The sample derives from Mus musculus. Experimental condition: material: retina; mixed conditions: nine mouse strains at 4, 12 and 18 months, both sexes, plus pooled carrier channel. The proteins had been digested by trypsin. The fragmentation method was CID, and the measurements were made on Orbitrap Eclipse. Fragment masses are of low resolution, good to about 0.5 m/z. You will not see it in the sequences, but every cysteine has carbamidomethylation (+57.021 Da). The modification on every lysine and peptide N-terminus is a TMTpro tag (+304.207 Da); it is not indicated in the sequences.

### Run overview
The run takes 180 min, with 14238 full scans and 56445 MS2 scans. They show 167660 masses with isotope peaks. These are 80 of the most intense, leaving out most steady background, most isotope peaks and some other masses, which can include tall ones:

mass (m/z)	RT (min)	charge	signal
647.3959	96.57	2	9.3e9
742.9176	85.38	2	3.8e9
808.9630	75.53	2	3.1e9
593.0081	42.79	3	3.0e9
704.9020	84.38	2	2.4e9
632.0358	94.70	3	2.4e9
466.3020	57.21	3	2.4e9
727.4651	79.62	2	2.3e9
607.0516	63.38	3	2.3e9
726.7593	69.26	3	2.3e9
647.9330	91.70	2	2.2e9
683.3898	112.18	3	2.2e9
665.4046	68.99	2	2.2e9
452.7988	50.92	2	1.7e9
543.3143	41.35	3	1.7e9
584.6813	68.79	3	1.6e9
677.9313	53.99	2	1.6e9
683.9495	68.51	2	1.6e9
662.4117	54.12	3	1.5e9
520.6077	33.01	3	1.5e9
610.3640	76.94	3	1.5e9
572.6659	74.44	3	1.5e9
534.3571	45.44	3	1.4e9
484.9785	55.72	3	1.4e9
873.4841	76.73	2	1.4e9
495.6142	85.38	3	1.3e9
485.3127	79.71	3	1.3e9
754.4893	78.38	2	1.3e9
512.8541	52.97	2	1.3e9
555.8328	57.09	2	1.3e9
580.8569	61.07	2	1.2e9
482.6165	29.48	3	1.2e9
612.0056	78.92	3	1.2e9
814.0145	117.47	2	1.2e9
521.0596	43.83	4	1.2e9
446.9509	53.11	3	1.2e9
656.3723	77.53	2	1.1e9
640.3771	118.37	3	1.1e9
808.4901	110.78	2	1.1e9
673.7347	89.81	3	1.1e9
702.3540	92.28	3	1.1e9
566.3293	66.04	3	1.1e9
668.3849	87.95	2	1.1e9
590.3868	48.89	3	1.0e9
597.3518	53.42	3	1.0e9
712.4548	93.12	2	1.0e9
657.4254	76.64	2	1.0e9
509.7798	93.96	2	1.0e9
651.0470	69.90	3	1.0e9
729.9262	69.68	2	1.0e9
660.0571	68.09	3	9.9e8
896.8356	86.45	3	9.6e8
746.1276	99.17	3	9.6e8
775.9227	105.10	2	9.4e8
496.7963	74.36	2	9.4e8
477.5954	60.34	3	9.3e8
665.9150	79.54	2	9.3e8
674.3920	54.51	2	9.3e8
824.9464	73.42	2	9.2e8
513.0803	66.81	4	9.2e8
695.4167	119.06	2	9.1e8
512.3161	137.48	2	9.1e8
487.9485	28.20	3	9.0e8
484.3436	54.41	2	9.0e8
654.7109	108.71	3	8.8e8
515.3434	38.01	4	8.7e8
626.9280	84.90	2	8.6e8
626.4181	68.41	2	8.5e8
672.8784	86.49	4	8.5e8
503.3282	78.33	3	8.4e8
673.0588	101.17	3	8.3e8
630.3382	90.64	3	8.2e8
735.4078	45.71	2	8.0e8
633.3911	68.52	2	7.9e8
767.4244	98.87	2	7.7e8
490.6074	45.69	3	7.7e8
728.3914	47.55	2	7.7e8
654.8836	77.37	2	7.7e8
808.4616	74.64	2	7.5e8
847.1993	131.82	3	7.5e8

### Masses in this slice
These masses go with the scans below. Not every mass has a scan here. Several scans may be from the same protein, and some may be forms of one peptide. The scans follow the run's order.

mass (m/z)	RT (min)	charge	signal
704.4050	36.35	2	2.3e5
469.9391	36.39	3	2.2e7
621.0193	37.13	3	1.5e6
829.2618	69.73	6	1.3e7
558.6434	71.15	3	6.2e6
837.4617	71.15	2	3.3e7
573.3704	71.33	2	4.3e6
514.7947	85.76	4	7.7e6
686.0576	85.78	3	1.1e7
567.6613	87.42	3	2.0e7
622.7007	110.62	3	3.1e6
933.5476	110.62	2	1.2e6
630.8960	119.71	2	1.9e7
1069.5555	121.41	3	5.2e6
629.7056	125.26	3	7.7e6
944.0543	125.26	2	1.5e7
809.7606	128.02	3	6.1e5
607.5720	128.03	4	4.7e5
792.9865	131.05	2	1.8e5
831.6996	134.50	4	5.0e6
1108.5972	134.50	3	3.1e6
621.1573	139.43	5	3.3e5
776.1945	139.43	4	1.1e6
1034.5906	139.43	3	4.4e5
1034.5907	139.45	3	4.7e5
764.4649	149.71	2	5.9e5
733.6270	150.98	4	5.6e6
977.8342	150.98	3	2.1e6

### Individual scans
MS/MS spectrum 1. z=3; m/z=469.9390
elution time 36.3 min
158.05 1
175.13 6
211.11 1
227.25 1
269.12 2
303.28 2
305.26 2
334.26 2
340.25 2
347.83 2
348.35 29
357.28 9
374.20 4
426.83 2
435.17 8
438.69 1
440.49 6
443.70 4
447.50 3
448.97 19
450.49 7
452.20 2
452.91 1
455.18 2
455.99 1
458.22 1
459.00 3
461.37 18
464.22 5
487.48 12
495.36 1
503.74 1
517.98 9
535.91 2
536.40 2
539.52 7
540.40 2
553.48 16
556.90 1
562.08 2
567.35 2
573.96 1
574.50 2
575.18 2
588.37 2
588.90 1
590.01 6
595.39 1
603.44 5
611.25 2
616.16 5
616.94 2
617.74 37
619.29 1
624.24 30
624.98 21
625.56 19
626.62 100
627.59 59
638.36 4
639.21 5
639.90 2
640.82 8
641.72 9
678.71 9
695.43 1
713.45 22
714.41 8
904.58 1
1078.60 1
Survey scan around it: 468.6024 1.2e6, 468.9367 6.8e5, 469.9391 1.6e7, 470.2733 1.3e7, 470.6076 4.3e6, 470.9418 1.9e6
Annotation: 175.13: y(1) +R, 374.20: y(3) +AQ, 487.48: y(4) +I, 713.45: y(6) +PE, 539.52: b(2) +YA, 461.37: b(5)^2 +RPE, 517.98: b(6)^2 +I, 553.48: b(7)^2 +A, 617.74: b(8)^2 +Q, 440.49: a(1), 348.35: b(3)^2 or y(6)-H2O^2, 357.28: y(6)^2 or y(3)-NH3, 464.22: p-H2O^3, 540.40: b(2) M+1, 714.41: y(6) M+1
Sequence: YARPEIAQR (99%)
From: Retinol-binding protein 3 (Rbp3, P49194)

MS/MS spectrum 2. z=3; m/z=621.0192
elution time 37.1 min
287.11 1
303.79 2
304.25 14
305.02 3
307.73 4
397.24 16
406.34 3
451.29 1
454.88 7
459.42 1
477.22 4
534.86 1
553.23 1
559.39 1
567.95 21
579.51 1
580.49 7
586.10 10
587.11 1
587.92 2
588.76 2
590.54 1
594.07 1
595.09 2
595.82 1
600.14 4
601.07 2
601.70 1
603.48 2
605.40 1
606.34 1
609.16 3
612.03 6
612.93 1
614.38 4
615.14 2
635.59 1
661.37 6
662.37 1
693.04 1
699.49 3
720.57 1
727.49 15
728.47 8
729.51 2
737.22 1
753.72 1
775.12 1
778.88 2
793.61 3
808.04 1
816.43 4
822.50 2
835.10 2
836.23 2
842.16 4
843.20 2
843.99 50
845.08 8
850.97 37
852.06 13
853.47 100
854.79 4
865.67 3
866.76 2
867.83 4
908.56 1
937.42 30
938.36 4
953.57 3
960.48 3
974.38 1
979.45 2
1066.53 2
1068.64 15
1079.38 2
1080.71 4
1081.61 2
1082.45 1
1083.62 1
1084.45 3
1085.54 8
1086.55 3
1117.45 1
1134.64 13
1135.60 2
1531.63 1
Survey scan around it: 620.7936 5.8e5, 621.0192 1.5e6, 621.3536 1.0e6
Annotation: 793.61: y(4), 397.24: y(4)^2, 454.88: y(5)^2 +D, 1134.64: y(7) +PE, 567.95: y(7)^2, 406.34: b(1) +T, 614.38: b(3) +AH, 307.73: b(3)^2, 727.49: b(4) +I, 953.57: b(6) +PE, 1068.64: b(7) +D, 843.99: b(10)^2 +AKD, 699.49: a(4), 1135.60: y(7) M+1
Sequence: TAHIPEDAKDR (99%)
From: Retinol-binding protein 3 (Rbp3, P49194)

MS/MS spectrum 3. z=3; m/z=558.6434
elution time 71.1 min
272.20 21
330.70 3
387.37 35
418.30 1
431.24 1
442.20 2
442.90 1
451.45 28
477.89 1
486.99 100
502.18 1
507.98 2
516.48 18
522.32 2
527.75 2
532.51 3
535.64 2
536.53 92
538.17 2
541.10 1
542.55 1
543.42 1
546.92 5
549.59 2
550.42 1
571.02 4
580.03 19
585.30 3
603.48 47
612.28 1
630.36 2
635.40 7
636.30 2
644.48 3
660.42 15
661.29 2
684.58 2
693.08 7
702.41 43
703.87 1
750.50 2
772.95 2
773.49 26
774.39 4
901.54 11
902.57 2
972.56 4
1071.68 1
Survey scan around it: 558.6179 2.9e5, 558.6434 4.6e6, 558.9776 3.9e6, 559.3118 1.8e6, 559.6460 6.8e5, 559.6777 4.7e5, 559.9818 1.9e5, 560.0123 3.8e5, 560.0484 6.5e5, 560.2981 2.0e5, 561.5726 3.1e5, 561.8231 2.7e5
Annotation: 272.20: y(2) +PR, 516.48: y(4) +ED, 702.41: y(6) +VS, 532.51: b(2) +LN, 660.42: b(4) +AG, 972.56: b(7) +LQA, 486.99: b(7)^2, 580.03: b(9)^2 +VS, 644.48: b(10)^2 +E, 571.02: b(9)-H2O^2, 635.40: b(10)-H2O^2, 693.08: b(11)-H2O^2, 387.37: y(3) or y(7)^2, 451.45: y(8)^2 or b(6)^2, 536.53: y(10)^2 or b(8)^2, 603.48: y(5) or b(3), 773.49: y(7) or b(5), 901.54: y(8) or b(6), 661.29: b(4) M+1
Sequence: LNAGLQAVSEDPR (99%)
From: Retinol-binding protein 3 (Rbp3, P49194)

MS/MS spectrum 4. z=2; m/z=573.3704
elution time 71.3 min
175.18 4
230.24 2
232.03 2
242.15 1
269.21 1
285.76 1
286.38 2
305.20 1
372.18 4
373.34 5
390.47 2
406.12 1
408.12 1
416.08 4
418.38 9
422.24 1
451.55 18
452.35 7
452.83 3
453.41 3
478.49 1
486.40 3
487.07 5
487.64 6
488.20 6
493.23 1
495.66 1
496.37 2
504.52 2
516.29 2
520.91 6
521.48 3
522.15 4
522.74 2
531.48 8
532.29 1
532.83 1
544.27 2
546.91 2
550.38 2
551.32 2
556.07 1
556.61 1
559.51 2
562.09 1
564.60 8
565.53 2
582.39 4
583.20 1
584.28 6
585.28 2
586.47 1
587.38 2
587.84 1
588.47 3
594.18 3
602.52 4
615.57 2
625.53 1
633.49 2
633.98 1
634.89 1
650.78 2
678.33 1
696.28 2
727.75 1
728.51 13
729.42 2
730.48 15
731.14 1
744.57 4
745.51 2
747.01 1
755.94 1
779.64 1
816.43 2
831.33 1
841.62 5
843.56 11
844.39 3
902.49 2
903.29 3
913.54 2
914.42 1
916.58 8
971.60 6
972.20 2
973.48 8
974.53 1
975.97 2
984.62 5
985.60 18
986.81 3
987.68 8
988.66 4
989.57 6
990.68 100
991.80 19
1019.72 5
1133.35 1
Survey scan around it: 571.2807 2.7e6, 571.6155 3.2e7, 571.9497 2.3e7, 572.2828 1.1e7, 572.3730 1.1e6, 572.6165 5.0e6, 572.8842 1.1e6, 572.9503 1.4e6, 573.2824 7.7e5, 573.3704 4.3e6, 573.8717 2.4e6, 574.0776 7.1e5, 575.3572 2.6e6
Annotation: 175.18: y(1) +R, 544.27: y(4) +QIQ, 728.51: y(6) +LA, 418.38: b(1) +L, 531.48: b(2) +L, 602.52: b(3) +A, 730.48: b(4) +Q, 843.56: b(5) +I, 971.60: b(6) +Q, 532.29: b(2) M+1, 729.42: y(6) M+1, 844.39: b(5) M+1
Sequence: LLAQIQR (98%)
From: Retinol-binding protein 3 (Rbp3, P49194)

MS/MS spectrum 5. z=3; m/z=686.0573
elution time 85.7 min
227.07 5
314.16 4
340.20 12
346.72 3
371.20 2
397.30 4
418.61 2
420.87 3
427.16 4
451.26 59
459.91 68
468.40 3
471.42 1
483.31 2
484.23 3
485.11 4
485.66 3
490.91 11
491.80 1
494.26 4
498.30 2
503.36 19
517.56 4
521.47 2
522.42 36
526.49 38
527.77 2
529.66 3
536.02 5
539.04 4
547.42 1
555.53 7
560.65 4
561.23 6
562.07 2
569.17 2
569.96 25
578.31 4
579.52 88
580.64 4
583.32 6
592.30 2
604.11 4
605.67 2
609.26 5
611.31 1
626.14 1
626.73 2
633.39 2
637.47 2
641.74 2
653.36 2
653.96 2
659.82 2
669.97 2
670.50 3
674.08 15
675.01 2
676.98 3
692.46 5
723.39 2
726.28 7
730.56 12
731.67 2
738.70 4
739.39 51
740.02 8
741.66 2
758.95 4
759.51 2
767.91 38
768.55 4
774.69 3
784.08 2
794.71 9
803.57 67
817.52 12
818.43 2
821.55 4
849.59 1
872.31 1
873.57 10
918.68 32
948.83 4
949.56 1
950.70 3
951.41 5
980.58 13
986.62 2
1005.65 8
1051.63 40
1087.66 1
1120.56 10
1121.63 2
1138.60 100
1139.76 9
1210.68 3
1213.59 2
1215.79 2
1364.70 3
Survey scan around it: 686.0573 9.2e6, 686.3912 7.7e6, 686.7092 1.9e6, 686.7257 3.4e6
Annotation: 451.26: y(1) +K, 522.42: y(2) +A, 579.52: y(3) +G, 692.46: y(4) +L, 821.55: y(5) +E, 918.68: y(6) +P, 459.91: y(6)^2, 1005.65: y(7) +S, 503.36: y(7)^2, 539.04: y(8)^2 +A, 817.52: b(5), 980.58: b(6) +Y, 490.91: b(6)^2, 1051.63: b(7) +A, 526.49: b(7)^2, 1138.60: b(8) +S, 569.96: b(8)^2, 1364.70: b(10) +PE, 739.39: b(11)^2 +L, 767.91: b(12)^2 +G, 803.57: b(13)^2 +A, 1120.56: b(8)-H2O, 674.08: b(10)-H2O^2, 730.56: b(11)-H2O^2, 758.95: b(12)-H2O^2, 794.71: b(13)-H2O^2, 580.64: y(3) M+1, 818.43: b(5) M+1, 1139.76: b(8) M+1
Sequence: LVADNYASPELGAK (99%)
From: Retinol-binding protein 3 (Rbp3, P49194)

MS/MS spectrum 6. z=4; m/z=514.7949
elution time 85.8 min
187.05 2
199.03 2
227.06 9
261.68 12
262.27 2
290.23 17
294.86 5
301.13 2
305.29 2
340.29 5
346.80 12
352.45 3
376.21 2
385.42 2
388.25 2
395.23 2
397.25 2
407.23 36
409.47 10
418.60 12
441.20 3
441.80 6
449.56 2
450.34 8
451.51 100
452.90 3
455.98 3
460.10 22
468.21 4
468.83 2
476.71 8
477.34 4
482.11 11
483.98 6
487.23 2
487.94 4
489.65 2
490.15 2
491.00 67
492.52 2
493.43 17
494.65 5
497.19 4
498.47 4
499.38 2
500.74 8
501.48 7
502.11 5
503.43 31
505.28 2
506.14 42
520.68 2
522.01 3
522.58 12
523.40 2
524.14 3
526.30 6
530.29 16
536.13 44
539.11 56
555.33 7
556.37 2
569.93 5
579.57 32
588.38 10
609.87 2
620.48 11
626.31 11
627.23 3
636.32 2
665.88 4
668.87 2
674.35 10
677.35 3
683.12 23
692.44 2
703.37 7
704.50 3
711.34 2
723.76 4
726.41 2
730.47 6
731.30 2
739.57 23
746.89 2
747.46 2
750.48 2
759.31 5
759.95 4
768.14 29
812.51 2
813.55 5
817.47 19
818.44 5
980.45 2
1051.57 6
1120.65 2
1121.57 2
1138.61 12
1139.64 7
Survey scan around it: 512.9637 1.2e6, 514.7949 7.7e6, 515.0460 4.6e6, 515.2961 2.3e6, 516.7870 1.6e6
Same neutral mass as scan 5, in a different charge state and at about the same time. Recurring here: scan 5's b(11)^2, b(12)^2, y(1), y(2), y(3), y(6)^2, y(7)^2 and y(8)^2.
Annotation: 451.51: y(1) +K, 522.58: y(2) +A, 579.57: y(3) +G, 290.23: y(3)^2, 346.80: y(4)^2 +L, 460.10: y(6)^2 +PE, 503.43: y(7)^2 +S, 539.11: y(8)^2 +A, 620.48: y(9)^2 +Y, 418.60: b(1) +L, 588.38: b(3) +VA, 817.47: b(5) +DN, 409.47: b(5)^2, 491.00: b(6)^2 +Y, 1138.61: b(8) +AS, 683.12: b(10)^2 +PE, 739.57: b(11)^2 +L, 768.14: b(12)^2 +G, 523.40: y(2) M+1, 818.44: b(5) M+1, 1139.64: b(8) M+1
Sequence: LVADNYASPELGAK (99%)
From: Retinol-binding protein 3 (Rbp3, P49194)

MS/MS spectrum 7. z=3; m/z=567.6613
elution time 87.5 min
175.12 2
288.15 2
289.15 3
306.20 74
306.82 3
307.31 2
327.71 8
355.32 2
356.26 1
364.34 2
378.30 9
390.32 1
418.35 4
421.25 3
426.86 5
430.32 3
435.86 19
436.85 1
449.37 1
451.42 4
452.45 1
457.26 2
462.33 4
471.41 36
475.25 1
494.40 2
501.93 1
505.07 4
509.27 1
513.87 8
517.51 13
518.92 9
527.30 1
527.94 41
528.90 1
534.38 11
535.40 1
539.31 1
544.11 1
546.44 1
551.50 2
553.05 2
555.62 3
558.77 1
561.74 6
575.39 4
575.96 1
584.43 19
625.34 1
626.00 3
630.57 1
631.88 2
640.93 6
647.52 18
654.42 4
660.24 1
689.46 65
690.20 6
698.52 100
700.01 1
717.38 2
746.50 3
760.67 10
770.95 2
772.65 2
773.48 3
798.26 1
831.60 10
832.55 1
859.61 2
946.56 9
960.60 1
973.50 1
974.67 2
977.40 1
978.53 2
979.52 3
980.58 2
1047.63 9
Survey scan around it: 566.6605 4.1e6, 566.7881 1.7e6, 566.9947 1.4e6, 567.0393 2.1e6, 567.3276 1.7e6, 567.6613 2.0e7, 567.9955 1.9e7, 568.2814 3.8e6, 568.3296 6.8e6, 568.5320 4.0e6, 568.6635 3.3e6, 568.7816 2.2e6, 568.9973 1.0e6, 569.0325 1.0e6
Annotation: 306.20: y(2) +MR, 421.25: y(3) +D, 534.38: y(4) +I, 647.52: y(5) +I, 760.67: y(6) +L, 831.60: y(7) +A, 946.56: y(8) +D, 1047.63: y(9) +T, 418.35: b(1) +I, 517.51: b(2) +V, 654.42: b(3) +H, 327.71: b(3)^2, 378.30: b(4)^2 +T, 435.86: b(5)^2 +D, 471.41: b(6)^2 +A, 527.94: b(7)^2 +L, 640.93: b(9)^2 +II, 698.52: b(10)^2 +D, 289.15: y(2)-NH3, 462.33: b(6)-H2O^2, 518.92: b(7)-H2O^2, 689.46: b(10)-H2O^2, 535.40: y(4) M+1, 832.55: y(7) M+1
Sequence: IVHTDALIIDMR (99%)
From: Retinol-binding protein 3 (Rbp3, P49194)

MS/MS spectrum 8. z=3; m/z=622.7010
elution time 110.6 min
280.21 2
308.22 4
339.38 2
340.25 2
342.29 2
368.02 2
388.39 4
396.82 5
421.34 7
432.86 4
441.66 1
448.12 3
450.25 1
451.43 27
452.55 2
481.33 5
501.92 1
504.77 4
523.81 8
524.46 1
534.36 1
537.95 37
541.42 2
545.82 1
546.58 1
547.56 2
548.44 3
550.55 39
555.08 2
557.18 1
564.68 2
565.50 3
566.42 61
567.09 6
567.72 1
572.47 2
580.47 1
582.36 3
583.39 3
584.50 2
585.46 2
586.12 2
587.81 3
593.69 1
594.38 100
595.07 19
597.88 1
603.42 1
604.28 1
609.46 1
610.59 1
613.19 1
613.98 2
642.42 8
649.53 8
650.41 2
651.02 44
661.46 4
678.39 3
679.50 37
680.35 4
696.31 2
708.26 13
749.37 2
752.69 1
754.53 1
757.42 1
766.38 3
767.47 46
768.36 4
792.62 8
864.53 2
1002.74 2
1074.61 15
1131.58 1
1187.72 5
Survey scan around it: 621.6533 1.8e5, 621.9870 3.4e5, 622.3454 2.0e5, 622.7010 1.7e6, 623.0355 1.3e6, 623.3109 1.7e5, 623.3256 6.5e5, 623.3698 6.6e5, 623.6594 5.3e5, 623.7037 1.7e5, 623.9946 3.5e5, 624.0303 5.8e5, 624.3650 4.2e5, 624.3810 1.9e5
Annotation: 451.43: y(1) +K, 566.42: y(2) +D, 679.50: y(3) +L, 792.62: y(4) +L, 396.82: y(4)^2, 1002.74: y(6) +PI, 550.55: y(7)^2 +P, 767.47: b(4), 864.53: b(5) +P, 432.86: b(5)^2, 481.33: b(6)^2 +P, 1074.61: b(7) +I, 537.95: b(7)^2, 1187.72: b(8) +L, 594.38: b(8)^2, 548.44: y(2)-H2O, 661.46: y(3)-H2O, 541.42: y(7)-H2O^2, 678.39: b(3)-H2O, 749.37: b(4)-H2O, 708.26: y(10)^2 or b(10)^2, 452.55: y(1) M+1, 680.35: y(3) M+1, 768.36: b(4) M+1
Sequence: FDEAPPILLDK (99%)
From: Retinol-binding protein 3 (Rbp3, P49194)

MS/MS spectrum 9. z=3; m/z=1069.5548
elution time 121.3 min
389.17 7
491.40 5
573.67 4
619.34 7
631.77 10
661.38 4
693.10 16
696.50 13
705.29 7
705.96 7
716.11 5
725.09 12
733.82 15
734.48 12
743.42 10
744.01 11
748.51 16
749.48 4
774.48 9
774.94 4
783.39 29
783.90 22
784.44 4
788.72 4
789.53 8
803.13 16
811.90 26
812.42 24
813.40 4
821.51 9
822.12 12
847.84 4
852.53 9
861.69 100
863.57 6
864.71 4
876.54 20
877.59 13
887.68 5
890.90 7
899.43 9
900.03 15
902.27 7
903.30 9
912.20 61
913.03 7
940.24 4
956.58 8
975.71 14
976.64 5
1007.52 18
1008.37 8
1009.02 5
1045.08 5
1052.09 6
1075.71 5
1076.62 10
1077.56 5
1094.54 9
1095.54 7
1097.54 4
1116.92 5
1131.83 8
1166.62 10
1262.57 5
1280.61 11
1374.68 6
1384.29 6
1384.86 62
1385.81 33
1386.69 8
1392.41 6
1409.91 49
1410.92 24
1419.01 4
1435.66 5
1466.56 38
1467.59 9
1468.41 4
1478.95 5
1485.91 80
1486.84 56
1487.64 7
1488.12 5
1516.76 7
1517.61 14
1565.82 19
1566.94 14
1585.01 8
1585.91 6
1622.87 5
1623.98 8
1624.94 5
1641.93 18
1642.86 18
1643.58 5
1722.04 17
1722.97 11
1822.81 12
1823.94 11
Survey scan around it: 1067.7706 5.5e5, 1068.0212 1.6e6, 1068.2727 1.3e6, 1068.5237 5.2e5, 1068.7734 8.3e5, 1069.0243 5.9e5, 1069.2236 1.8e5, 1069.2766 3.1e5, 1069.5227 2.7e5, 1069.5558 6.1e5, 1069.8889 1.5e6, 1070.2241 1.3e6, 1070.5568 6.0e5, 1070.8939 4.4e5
Annotation: 389.17: y(3) +LTR, 789.53: y(7), 876.54: y(8) +S, 975.71: y(9) +V, 1384.86: y(13), 693.10: y(13)^2, 1485.91: y(14) +T, 743.42: y(14)^2, 1585.01: y(15) +V, 1641.93: y(16) +G, 821.51: y(16)^2, 899.43: y(18)^2 +GV, 491.40: b(2) +SV, 619.34: b(4) +GA, 748.51: b(5) +E, 863.57: b(6) +D, 1007.52: b(8) +GS, 1094.54: b(9) +S, 1280.61: b(10) +W, 1565.82: b(13) +EGV, 1622.87: b(14) +G, 811.90: b(14)^2, 1722.04: b(15) +V, 861.69: b(15)^2, 1822.81: b(16) +T, 912.20: b(16)^2, 1116.92: b(20)^2, 1466.56: b(27)^2, 1516.76: b(28)^2 +T, 1623.98: y(16)-H2O, 1076.62: b(9)-H2O, 803.13: b(14)-H2O^2, 852.53: b(15)-H2O^2, 903.30: b(16)-H2O^2, 1409.91: b(26)^2 or b(11), 749.48: b(5) M+1, 864.71: b(6) M+1, 877.59: y(8) M+1, 976.64: y(9) M+1, 1008.37: b(8) M+1, 1077.56: b(9)-H2O M+1, 1095.54: b(9) M+1, 1385.81: y(13) M+1, 1486.84: y(14) M+1, 1566.94: b(13) M+1, 1585.91: y(15) M+1, 1624.94: y(16)-H2O M+1, 1642.86: y(16) M+1, 1722.97: b(15) M+1, 1823.94: b(16) M+1
Sequence: SVGAEDGSSWEGVGVTPNVVVSSELALTR (99%)
From: Retinol-binding protein 3 (Rbp3, P49194)

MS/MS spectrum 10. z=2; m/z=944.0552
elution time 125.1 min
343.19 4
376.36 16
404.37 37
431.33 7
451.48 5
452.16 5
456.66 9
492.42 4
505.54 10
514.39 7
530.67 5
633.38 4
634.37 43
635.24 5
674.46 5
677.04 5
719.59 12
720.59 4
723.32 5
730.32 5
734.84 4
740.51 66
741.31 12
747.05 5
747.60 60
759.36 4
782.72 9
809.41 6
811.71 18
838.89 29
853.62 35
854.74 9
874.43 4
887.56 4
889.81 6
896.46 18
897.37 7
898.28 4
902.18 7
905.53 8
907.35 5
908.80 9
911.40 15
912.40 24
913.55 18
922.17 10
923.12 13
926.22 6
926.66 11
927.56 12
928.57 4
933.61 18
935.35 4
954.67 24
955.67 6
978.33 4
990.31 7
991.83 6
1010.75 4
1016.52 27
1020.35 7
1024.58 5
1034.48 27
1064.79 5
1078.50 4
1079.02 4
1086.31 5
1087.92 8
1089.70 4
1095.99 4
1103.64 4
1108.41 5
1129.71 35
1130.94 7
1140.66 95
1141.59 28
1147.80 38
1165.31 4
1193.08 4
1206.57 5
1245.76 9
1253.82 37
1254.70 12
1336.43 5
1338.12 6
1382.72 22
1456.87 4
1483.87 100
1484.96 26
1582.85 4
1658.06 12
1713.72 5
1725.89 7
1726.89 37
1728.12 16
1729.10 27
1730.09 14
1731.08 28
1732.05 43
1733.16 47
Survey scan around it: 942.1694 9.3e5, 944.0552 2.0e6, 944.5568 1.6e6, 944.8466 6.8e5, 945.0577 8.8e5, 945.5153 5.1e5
Annotation: 431.33: y(4), 740.51: y(7) +PLV, 853.62: y(8) +L, 954.67: y(9) +T, 1140.66: y(10) +W, 1253.82: y(11) +I, 1382.72: y(12) +E, 1483.87: y(13) +T, 404.37: b(1) +V, 505.54: b(2) +T, 634.37: b(3) +E, 747.60: b(4) +I, 933.61: b(5) +W, 1147.80: b(7) +TL, 1456.87: b(10) +PLV, 343.19: y(3)-NH3, 1016.52: b(6)-H2O, 1129.71: b(7)-H2O, 376.36: a(1), 719.59: a(4), 905.53: a(5), 635.24: b(3) M+1, 741.31: y(7) M+1, 854.74: y(8) M+1, 955.67: y(9) M+1, 1141.59: y(10) M+1, 1254.70: y(11) M+1, 1484.96: y(13) M+1
Sequence: VTEIWTLPLVAGQR (99%)
From: Retinol-binding protein 3 (Rbp3, P49194)

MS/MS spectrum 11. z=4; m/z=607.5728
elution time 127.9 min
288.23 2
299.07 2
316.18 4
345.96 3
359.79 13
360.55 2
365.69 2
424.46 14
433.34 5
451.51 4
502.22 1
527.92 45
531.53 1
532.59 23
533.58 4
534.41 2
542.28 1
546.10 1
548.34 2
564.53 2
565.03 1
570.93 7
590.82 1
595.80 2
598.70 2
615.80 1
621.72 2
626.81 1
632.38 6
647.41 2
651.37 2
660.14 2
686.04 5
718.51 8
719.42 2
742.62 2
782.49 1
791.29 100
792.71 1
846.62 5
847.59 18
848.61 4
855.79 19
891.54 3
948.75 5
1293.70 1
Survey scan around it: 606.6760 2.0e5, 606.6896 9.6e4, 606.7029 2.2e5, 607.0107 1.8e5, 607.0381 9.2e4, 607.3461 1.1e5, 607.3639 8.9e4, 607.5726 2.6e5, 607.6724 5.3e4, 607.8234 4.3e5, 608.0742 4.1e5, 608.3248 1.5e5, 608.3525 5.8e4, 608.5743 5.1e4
Annotation: 647.41: y(5), 686.04: y(11)^2, 791.29: y(13)^2 +PL, 527.92: y(13)^3, 855.79: y(14)^2 +E, 570.93: y(14)^3, 948.75: y(15)^2 +W, 433.34: b(1) +Q, 532.59: b(2) +V, 718.51: b(3) +W, 359.79: b(3)^2, 847.59: b(4) +E, 424.46: b(4)^2, 846.62: y(14)-H2O^2, 533.58: b(2) M+1, 719.42: b(3) M+1, 848.61: b(4) M+1
Sequence: QVWEPLQDTEHLIMDLR (99%)
From: Retinol-binding protein 3 (Rbp3, P49194)

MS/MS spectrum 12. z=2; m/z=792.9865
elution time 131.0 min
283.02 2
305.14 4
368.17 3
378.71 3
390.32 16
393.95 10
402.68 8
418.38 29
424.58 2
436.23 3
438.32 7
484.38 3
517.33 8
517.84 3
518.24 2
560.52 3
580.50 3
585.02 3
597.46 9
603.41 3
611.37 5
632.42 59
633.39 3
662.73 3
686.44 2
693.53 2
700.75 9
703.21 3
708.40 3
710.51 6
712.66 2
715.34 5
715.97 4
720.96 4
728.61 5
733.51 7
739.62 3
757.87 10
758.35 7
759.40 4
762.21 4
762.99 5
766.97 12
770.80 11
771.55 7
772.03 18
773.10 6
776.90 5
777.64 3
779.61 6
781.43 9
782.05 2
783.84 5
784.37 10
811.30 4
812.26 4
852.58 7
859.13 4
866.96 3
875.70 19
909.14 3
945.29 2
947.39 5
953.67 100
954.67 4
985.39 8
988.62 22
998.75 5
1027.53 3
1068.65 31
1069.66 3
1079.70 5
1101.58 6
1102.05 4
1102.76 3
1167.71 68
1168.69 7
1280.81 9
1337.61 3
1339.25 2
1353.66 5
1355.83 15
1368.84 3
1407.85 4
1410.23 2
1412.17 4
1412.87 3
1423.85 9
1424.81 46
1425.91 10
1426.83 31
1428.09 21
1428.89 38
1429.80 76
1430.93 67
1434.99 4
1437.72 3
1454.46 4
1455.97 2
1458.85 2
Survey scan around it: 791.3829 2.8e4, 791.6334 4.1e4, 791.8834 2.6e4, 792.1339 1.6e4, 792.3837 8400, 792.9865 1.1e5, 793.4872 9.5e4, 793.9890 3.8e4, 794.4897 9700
Annotation: 484.38: y(4), 597.46: y(5) +I, 710.51: y(6) +L, 781.43: y(7) +A, 852.58: y(8) +A, 953.67: y(9) +T, 1068.65: y(10) +D, 1167.71: y(11) +V, 418.38: b(1) +L, 517.33: b(2) +V, 632.42: b(3) +D, 733.51: b(4) +T, 875.70: b(6) +AA, 988.62: b(7) +L, 693.53: y(6)-NH3, 1280.81: b(10)-NH3, 390.32: a(1), 633.39: b(3) M+1, 954.67: y(9) M+1, 1069.66: y(10) M+1, 1168.69: y(11) M+1
Sequence: LVDTAALIVD[Dehydrated]LR (85%)
From: Retinol-binding protein 3 (Rbp3, P49194)

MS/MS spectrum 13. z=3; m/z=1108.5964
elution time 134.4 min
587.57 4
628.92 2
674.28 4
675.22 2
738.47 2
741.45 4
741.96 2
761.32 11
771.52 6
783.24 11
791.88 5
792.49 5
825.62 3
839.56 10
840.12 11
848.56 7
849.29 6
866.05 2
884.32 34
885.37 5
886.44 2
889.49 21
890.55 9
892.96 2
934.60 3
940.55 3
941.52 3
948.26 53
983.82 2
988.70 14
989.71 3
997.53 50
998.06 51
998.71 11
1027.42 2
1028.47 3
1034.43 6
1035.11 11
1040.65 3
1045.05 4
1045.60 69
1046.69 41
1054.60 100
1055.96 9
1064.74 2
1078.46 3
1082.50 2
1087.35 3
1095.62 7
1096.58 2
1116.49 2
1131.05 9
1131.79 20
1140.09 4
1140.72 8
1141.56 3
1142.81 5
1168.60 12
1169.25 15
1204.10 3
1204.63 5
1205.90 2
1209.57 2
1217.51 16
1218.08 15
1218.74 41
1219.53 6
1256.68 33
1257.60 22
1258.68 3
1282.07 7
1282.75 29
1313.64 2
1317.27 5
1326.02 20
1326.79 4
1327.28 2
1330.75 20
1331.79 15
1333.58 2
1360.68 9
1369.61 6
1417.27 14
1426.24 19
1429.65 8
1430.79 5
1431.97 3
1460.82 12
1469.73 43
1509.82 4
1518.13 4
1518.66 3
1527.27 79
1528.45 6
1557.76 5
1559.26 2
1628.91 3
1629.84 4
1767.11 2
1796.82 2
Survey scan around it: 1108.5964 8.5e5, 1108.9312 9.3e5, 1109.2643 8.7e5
Annotation: 674.28: y(6), 761.32: y(7) +S, 889.49: y(8) +Q, 1045.60: y(10) +GV, 1116.49: y(11) +A, 1217.51: y(12) +T, 1330.75: y(13) +L, 1429.65: y(14) +V, 1557.76: y(15) +Q, 1628.91: y(16) +A, 771.52: b(4), 941.52: b(6) +LG, 1256.68: b(9) +ISD, 1767.11: b(14), 884.32: b(14)^2, 948.26: b(15)^2 +Q, 997.53: b(16)^2 +V, 1168.60: b(20)^2, 1218.08: b(21)^2 +V, 1326.02: b(23)^2 +QS, 1426.24: b(25)^2 +SL, 1469.73: b(26)^2 +S, 1527.27: b(27)^2 +D, 988.70: y(9) or b(16)-H2O^2, 1360.68: b(24)-H2O^2 or b(24)-NH3^2, 1417.27: b(25)-NH3^2 or b(25)-H2O^2, 675.22: y(6) M+1, 890.55: y(8) M+1, 1046.69: y(10) M+1, 1257.60: b(9) M+1, 1331.79: y(13) M+1, 1430.79: y(14) M+1, 1629.84: y(16) M+1
Sequence: SHEILGISDPQTLAQVLTAGVQSSLSDPR (99%)
From: Retinol-binding protein 3 (Rbp3, P49194)

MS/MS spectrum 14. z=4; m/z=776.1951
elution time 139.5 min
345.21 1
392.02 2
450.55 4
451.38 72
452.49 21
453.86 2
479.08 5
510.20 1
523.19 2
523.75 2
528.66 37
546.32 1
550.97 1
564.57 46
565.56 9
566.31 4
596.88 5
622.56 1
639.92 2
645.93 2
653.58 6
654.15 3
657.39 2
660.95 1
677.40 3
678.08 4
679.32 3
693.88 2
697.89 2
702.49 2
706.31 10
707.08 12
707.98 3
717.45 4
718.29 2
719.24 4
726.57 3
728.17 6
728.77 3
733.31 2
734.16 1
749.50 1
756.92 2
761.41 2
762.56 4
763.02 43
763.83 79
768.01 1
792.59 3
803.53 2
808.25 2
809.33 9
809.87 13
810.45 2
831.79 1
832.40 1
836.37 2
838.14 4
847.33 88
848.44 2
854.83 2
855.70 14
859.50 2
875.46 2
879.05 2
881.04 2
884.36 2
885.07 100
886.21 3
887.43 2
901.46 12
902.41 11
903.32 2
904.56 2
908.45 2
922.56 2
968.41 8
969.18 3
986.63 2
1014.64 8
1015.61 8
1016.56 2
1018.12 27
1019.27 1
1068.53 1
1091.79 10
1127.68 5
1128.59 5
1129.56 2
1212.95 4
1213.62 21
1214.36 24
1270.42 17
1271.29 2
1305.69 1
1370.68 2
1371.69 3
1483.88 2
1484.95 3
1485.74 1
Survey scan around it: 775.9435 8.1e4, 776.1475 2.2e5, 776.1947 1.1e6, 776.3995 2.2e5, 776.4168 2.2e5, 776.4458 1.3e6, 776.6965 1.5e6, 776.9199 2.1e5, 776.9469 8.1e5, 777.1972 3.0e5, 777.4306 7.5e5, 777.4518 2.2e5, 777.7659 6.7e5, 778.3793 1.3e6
Annotation: 451.38: y(1) +K, 564.57: y(2) +I, 677.40: y(3) +L, 792.59: y(4) +D, 528.66: b(7)^2, 706.31: b(10)^2 +PMQ, 763.02: b(11)^2 +I, 1213.62: b(19)^2, 901.46: y(13)-NH3^2 or y(13)-H2O^2, 452.49: y(1) M+1, 565.56: y(2) M+1
Sequence: DRIPGIVPMQIPSPEVFEDLIK (99%)
From: Retinol-binding protein 3 (Rbp3, P49194)

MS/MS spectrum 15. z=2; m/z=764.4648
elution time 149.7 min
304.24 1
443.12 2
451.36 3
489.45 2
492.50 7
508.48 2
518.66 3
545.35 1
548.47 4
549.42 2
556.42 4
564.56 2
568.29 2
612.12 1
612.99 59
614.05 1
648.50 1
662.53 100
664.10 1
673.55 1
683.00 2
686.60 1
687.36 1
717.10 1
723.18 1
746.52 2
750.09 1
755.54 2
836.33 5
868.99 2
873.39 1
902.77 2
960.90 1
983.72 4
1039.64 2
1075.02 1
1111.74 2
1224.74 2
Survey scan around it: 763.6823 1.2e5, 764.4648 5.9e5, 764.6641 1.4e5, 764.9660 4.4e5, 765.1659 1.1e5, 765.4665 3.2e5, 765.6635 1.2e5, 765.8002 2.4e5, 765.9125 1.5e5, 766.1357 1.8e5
Annotation: 983.72: b(7), 1224.74: b(9) +QL
Sequence: AIGPQLVQLVW (80%)
From: Retinol-binding protein 3 (Rbp3, P49194), if the peptide is right

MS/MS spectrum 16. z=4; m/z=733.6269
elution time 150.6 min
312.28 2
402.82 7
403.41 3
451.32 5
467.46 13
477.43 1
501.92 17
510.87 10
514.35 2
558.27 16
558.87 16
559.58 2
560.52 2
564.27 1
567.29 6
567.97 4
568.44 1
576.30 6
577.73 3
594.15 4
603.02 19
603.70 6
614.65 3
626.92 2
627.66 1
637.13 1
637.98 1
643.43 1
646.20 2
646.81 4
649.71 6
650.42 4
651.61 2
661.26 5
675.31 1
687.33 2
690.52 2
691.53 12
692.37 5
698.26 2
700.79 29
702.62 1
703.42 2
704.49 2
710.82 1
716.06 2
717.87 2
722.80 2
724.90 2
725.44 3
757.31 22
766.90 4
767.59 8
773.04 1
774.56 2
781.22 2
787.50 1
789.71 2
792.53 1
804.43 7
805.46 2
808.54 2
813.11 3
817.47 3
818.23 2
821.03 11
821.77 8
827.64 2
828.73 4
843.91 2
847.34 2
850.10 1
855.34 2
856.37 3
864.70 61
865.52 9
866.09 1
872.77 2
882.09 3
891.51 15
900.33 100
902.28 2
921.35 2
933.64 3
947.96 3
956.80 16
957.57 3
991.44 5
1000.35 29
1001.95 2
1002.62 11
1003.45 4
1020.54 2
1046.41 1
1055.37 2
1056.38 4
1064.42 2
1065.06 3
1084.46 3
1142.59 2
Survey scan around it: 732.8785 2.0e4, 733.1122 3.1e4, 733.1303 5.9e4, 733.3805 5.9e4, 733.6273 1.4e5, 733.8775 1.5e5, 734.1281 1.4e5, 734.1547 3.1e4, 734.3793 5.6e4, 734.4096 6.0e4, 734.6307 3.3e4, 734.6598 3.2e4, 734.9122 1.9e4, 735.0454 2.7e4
Annotation: 700.79: y(12)^2, 757.31: y(13)^2 +L, 821.03: y(14)^2 +Q, 864.70: y(15)^2 +S, 900.33: y(16)^2 +A, 956.80: y(17)^2 +L, 1000.35: y(18)^2 +S, 576.30: b(3) +TAV, 804.43: b(5) +DL, 933.64: b(6) +E, 510.87: b(7)^2 +S, 603.02: b(9)^2 +LA, 766.90: b(12)^2 +SQL, 558.27: b(3)-H2O, 1002.62: b(7)-H2O, 467.46: y(12)^3 or b(6)^2, 691.53: b(4) or y(12)-H2O^2, 805.46: b(5) M+1, 1003.45: b(7)-H2O M+1
Sequence: TAVDLESLASQLTADLQEVSEDHR (99%)
From: Retinol-binding protein 3 (Rbp3, P49194)

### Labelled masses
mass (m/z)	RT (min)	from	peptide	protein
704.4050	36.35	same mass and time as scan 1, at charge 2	YARPEIAQR	Rbp3
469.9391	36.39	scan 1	YARPEIAQR	Rbp3
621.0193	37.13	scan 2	TAHIPEDAKDR	Rbp3
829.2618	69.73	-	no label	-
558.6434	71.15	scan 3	LNAGLQAVSEDPR	Rbp3
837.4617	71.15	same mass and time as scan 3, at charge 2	LNAGLQAVSEDPR	Rbp3
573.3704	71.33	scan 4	LLAQIQR	Rbp3
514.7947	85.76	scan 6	LVADNYASPELGAK	Rbp3
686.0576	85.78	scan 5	LVADNYASPELGAK	Rbp3
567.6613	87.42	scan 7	IVHTDALIIDMR	Rbp3
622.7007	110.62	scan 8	FDEAPPILLDK	Rbp3
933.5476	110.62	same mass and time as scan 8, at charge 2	FDEAPPILLDK	Rbp3
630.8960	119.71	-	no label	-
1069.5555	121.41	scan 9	SVGAEDGSSWEGVGVTPNVVVSSELALTR	Rbp3
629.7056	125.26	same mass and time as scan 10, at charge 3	VTEIWTLPLVAGQR	Rbp3
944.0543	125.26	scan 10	VTEIWTLPLVAGQR	Rbp3
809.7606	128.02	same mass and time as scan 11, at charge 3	QVWEPLQDTEHLIMDLR	Rbp3
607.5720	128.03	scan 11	QVWEPLQDTEHLIMDLR	Rbp3
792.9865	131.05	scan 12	LVDTAALIVD[Dehydrated]LR	Rbp3
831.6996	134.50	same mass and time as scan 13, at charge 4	SHEILGISDPQTLAQVLTAGVQSSLSDPR	Rbp3
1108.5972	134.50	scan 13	SHEILGISDPQTLAQVLTAGVQSSLSDPR	Rbp3
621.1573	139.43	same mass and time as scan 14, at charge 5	DRIPGIVPMQIPSPEVFEDLIK	Rbp3
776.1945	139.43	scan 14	DRIPGIVPMQIPSPEVFEDLIK	Rbp3
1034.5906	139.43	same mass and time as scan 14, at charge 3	DRIPGIVPMQIPSPEVFEDLIK	Rbp3
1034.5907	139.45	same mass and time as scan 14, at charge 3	DRIPGIVPMQIPSPEVFEDLIK	Rbp3
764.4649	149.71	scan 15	AIGPQLVQLVW (uncertain)	Rbp3, if the peptide is right
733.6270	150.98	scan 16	TAVDLESLASQLTADLQEVSEDHR	Rbp3
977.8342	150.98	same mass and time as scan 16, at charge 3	TAVDLESLASQLTADLQEVSEDHR	Rbp3

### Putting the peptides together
- Scans 1, 2, 3, 4, 5, 6, 7, 8, 9, 10, 11, 12, 13, 14 and 16: 14 peptides of Retinol-binding protein 3 (Rbp3, P49194). These scans cover residues 58-86, 113-119, 372-384, 461-477, 649-657, 673-696, 770-781, 818-831, 945-958, 998-1028, 1069-1080, 1098-1108 and 1195-1223 of its 1234 residues. Scan 15 may belong here too.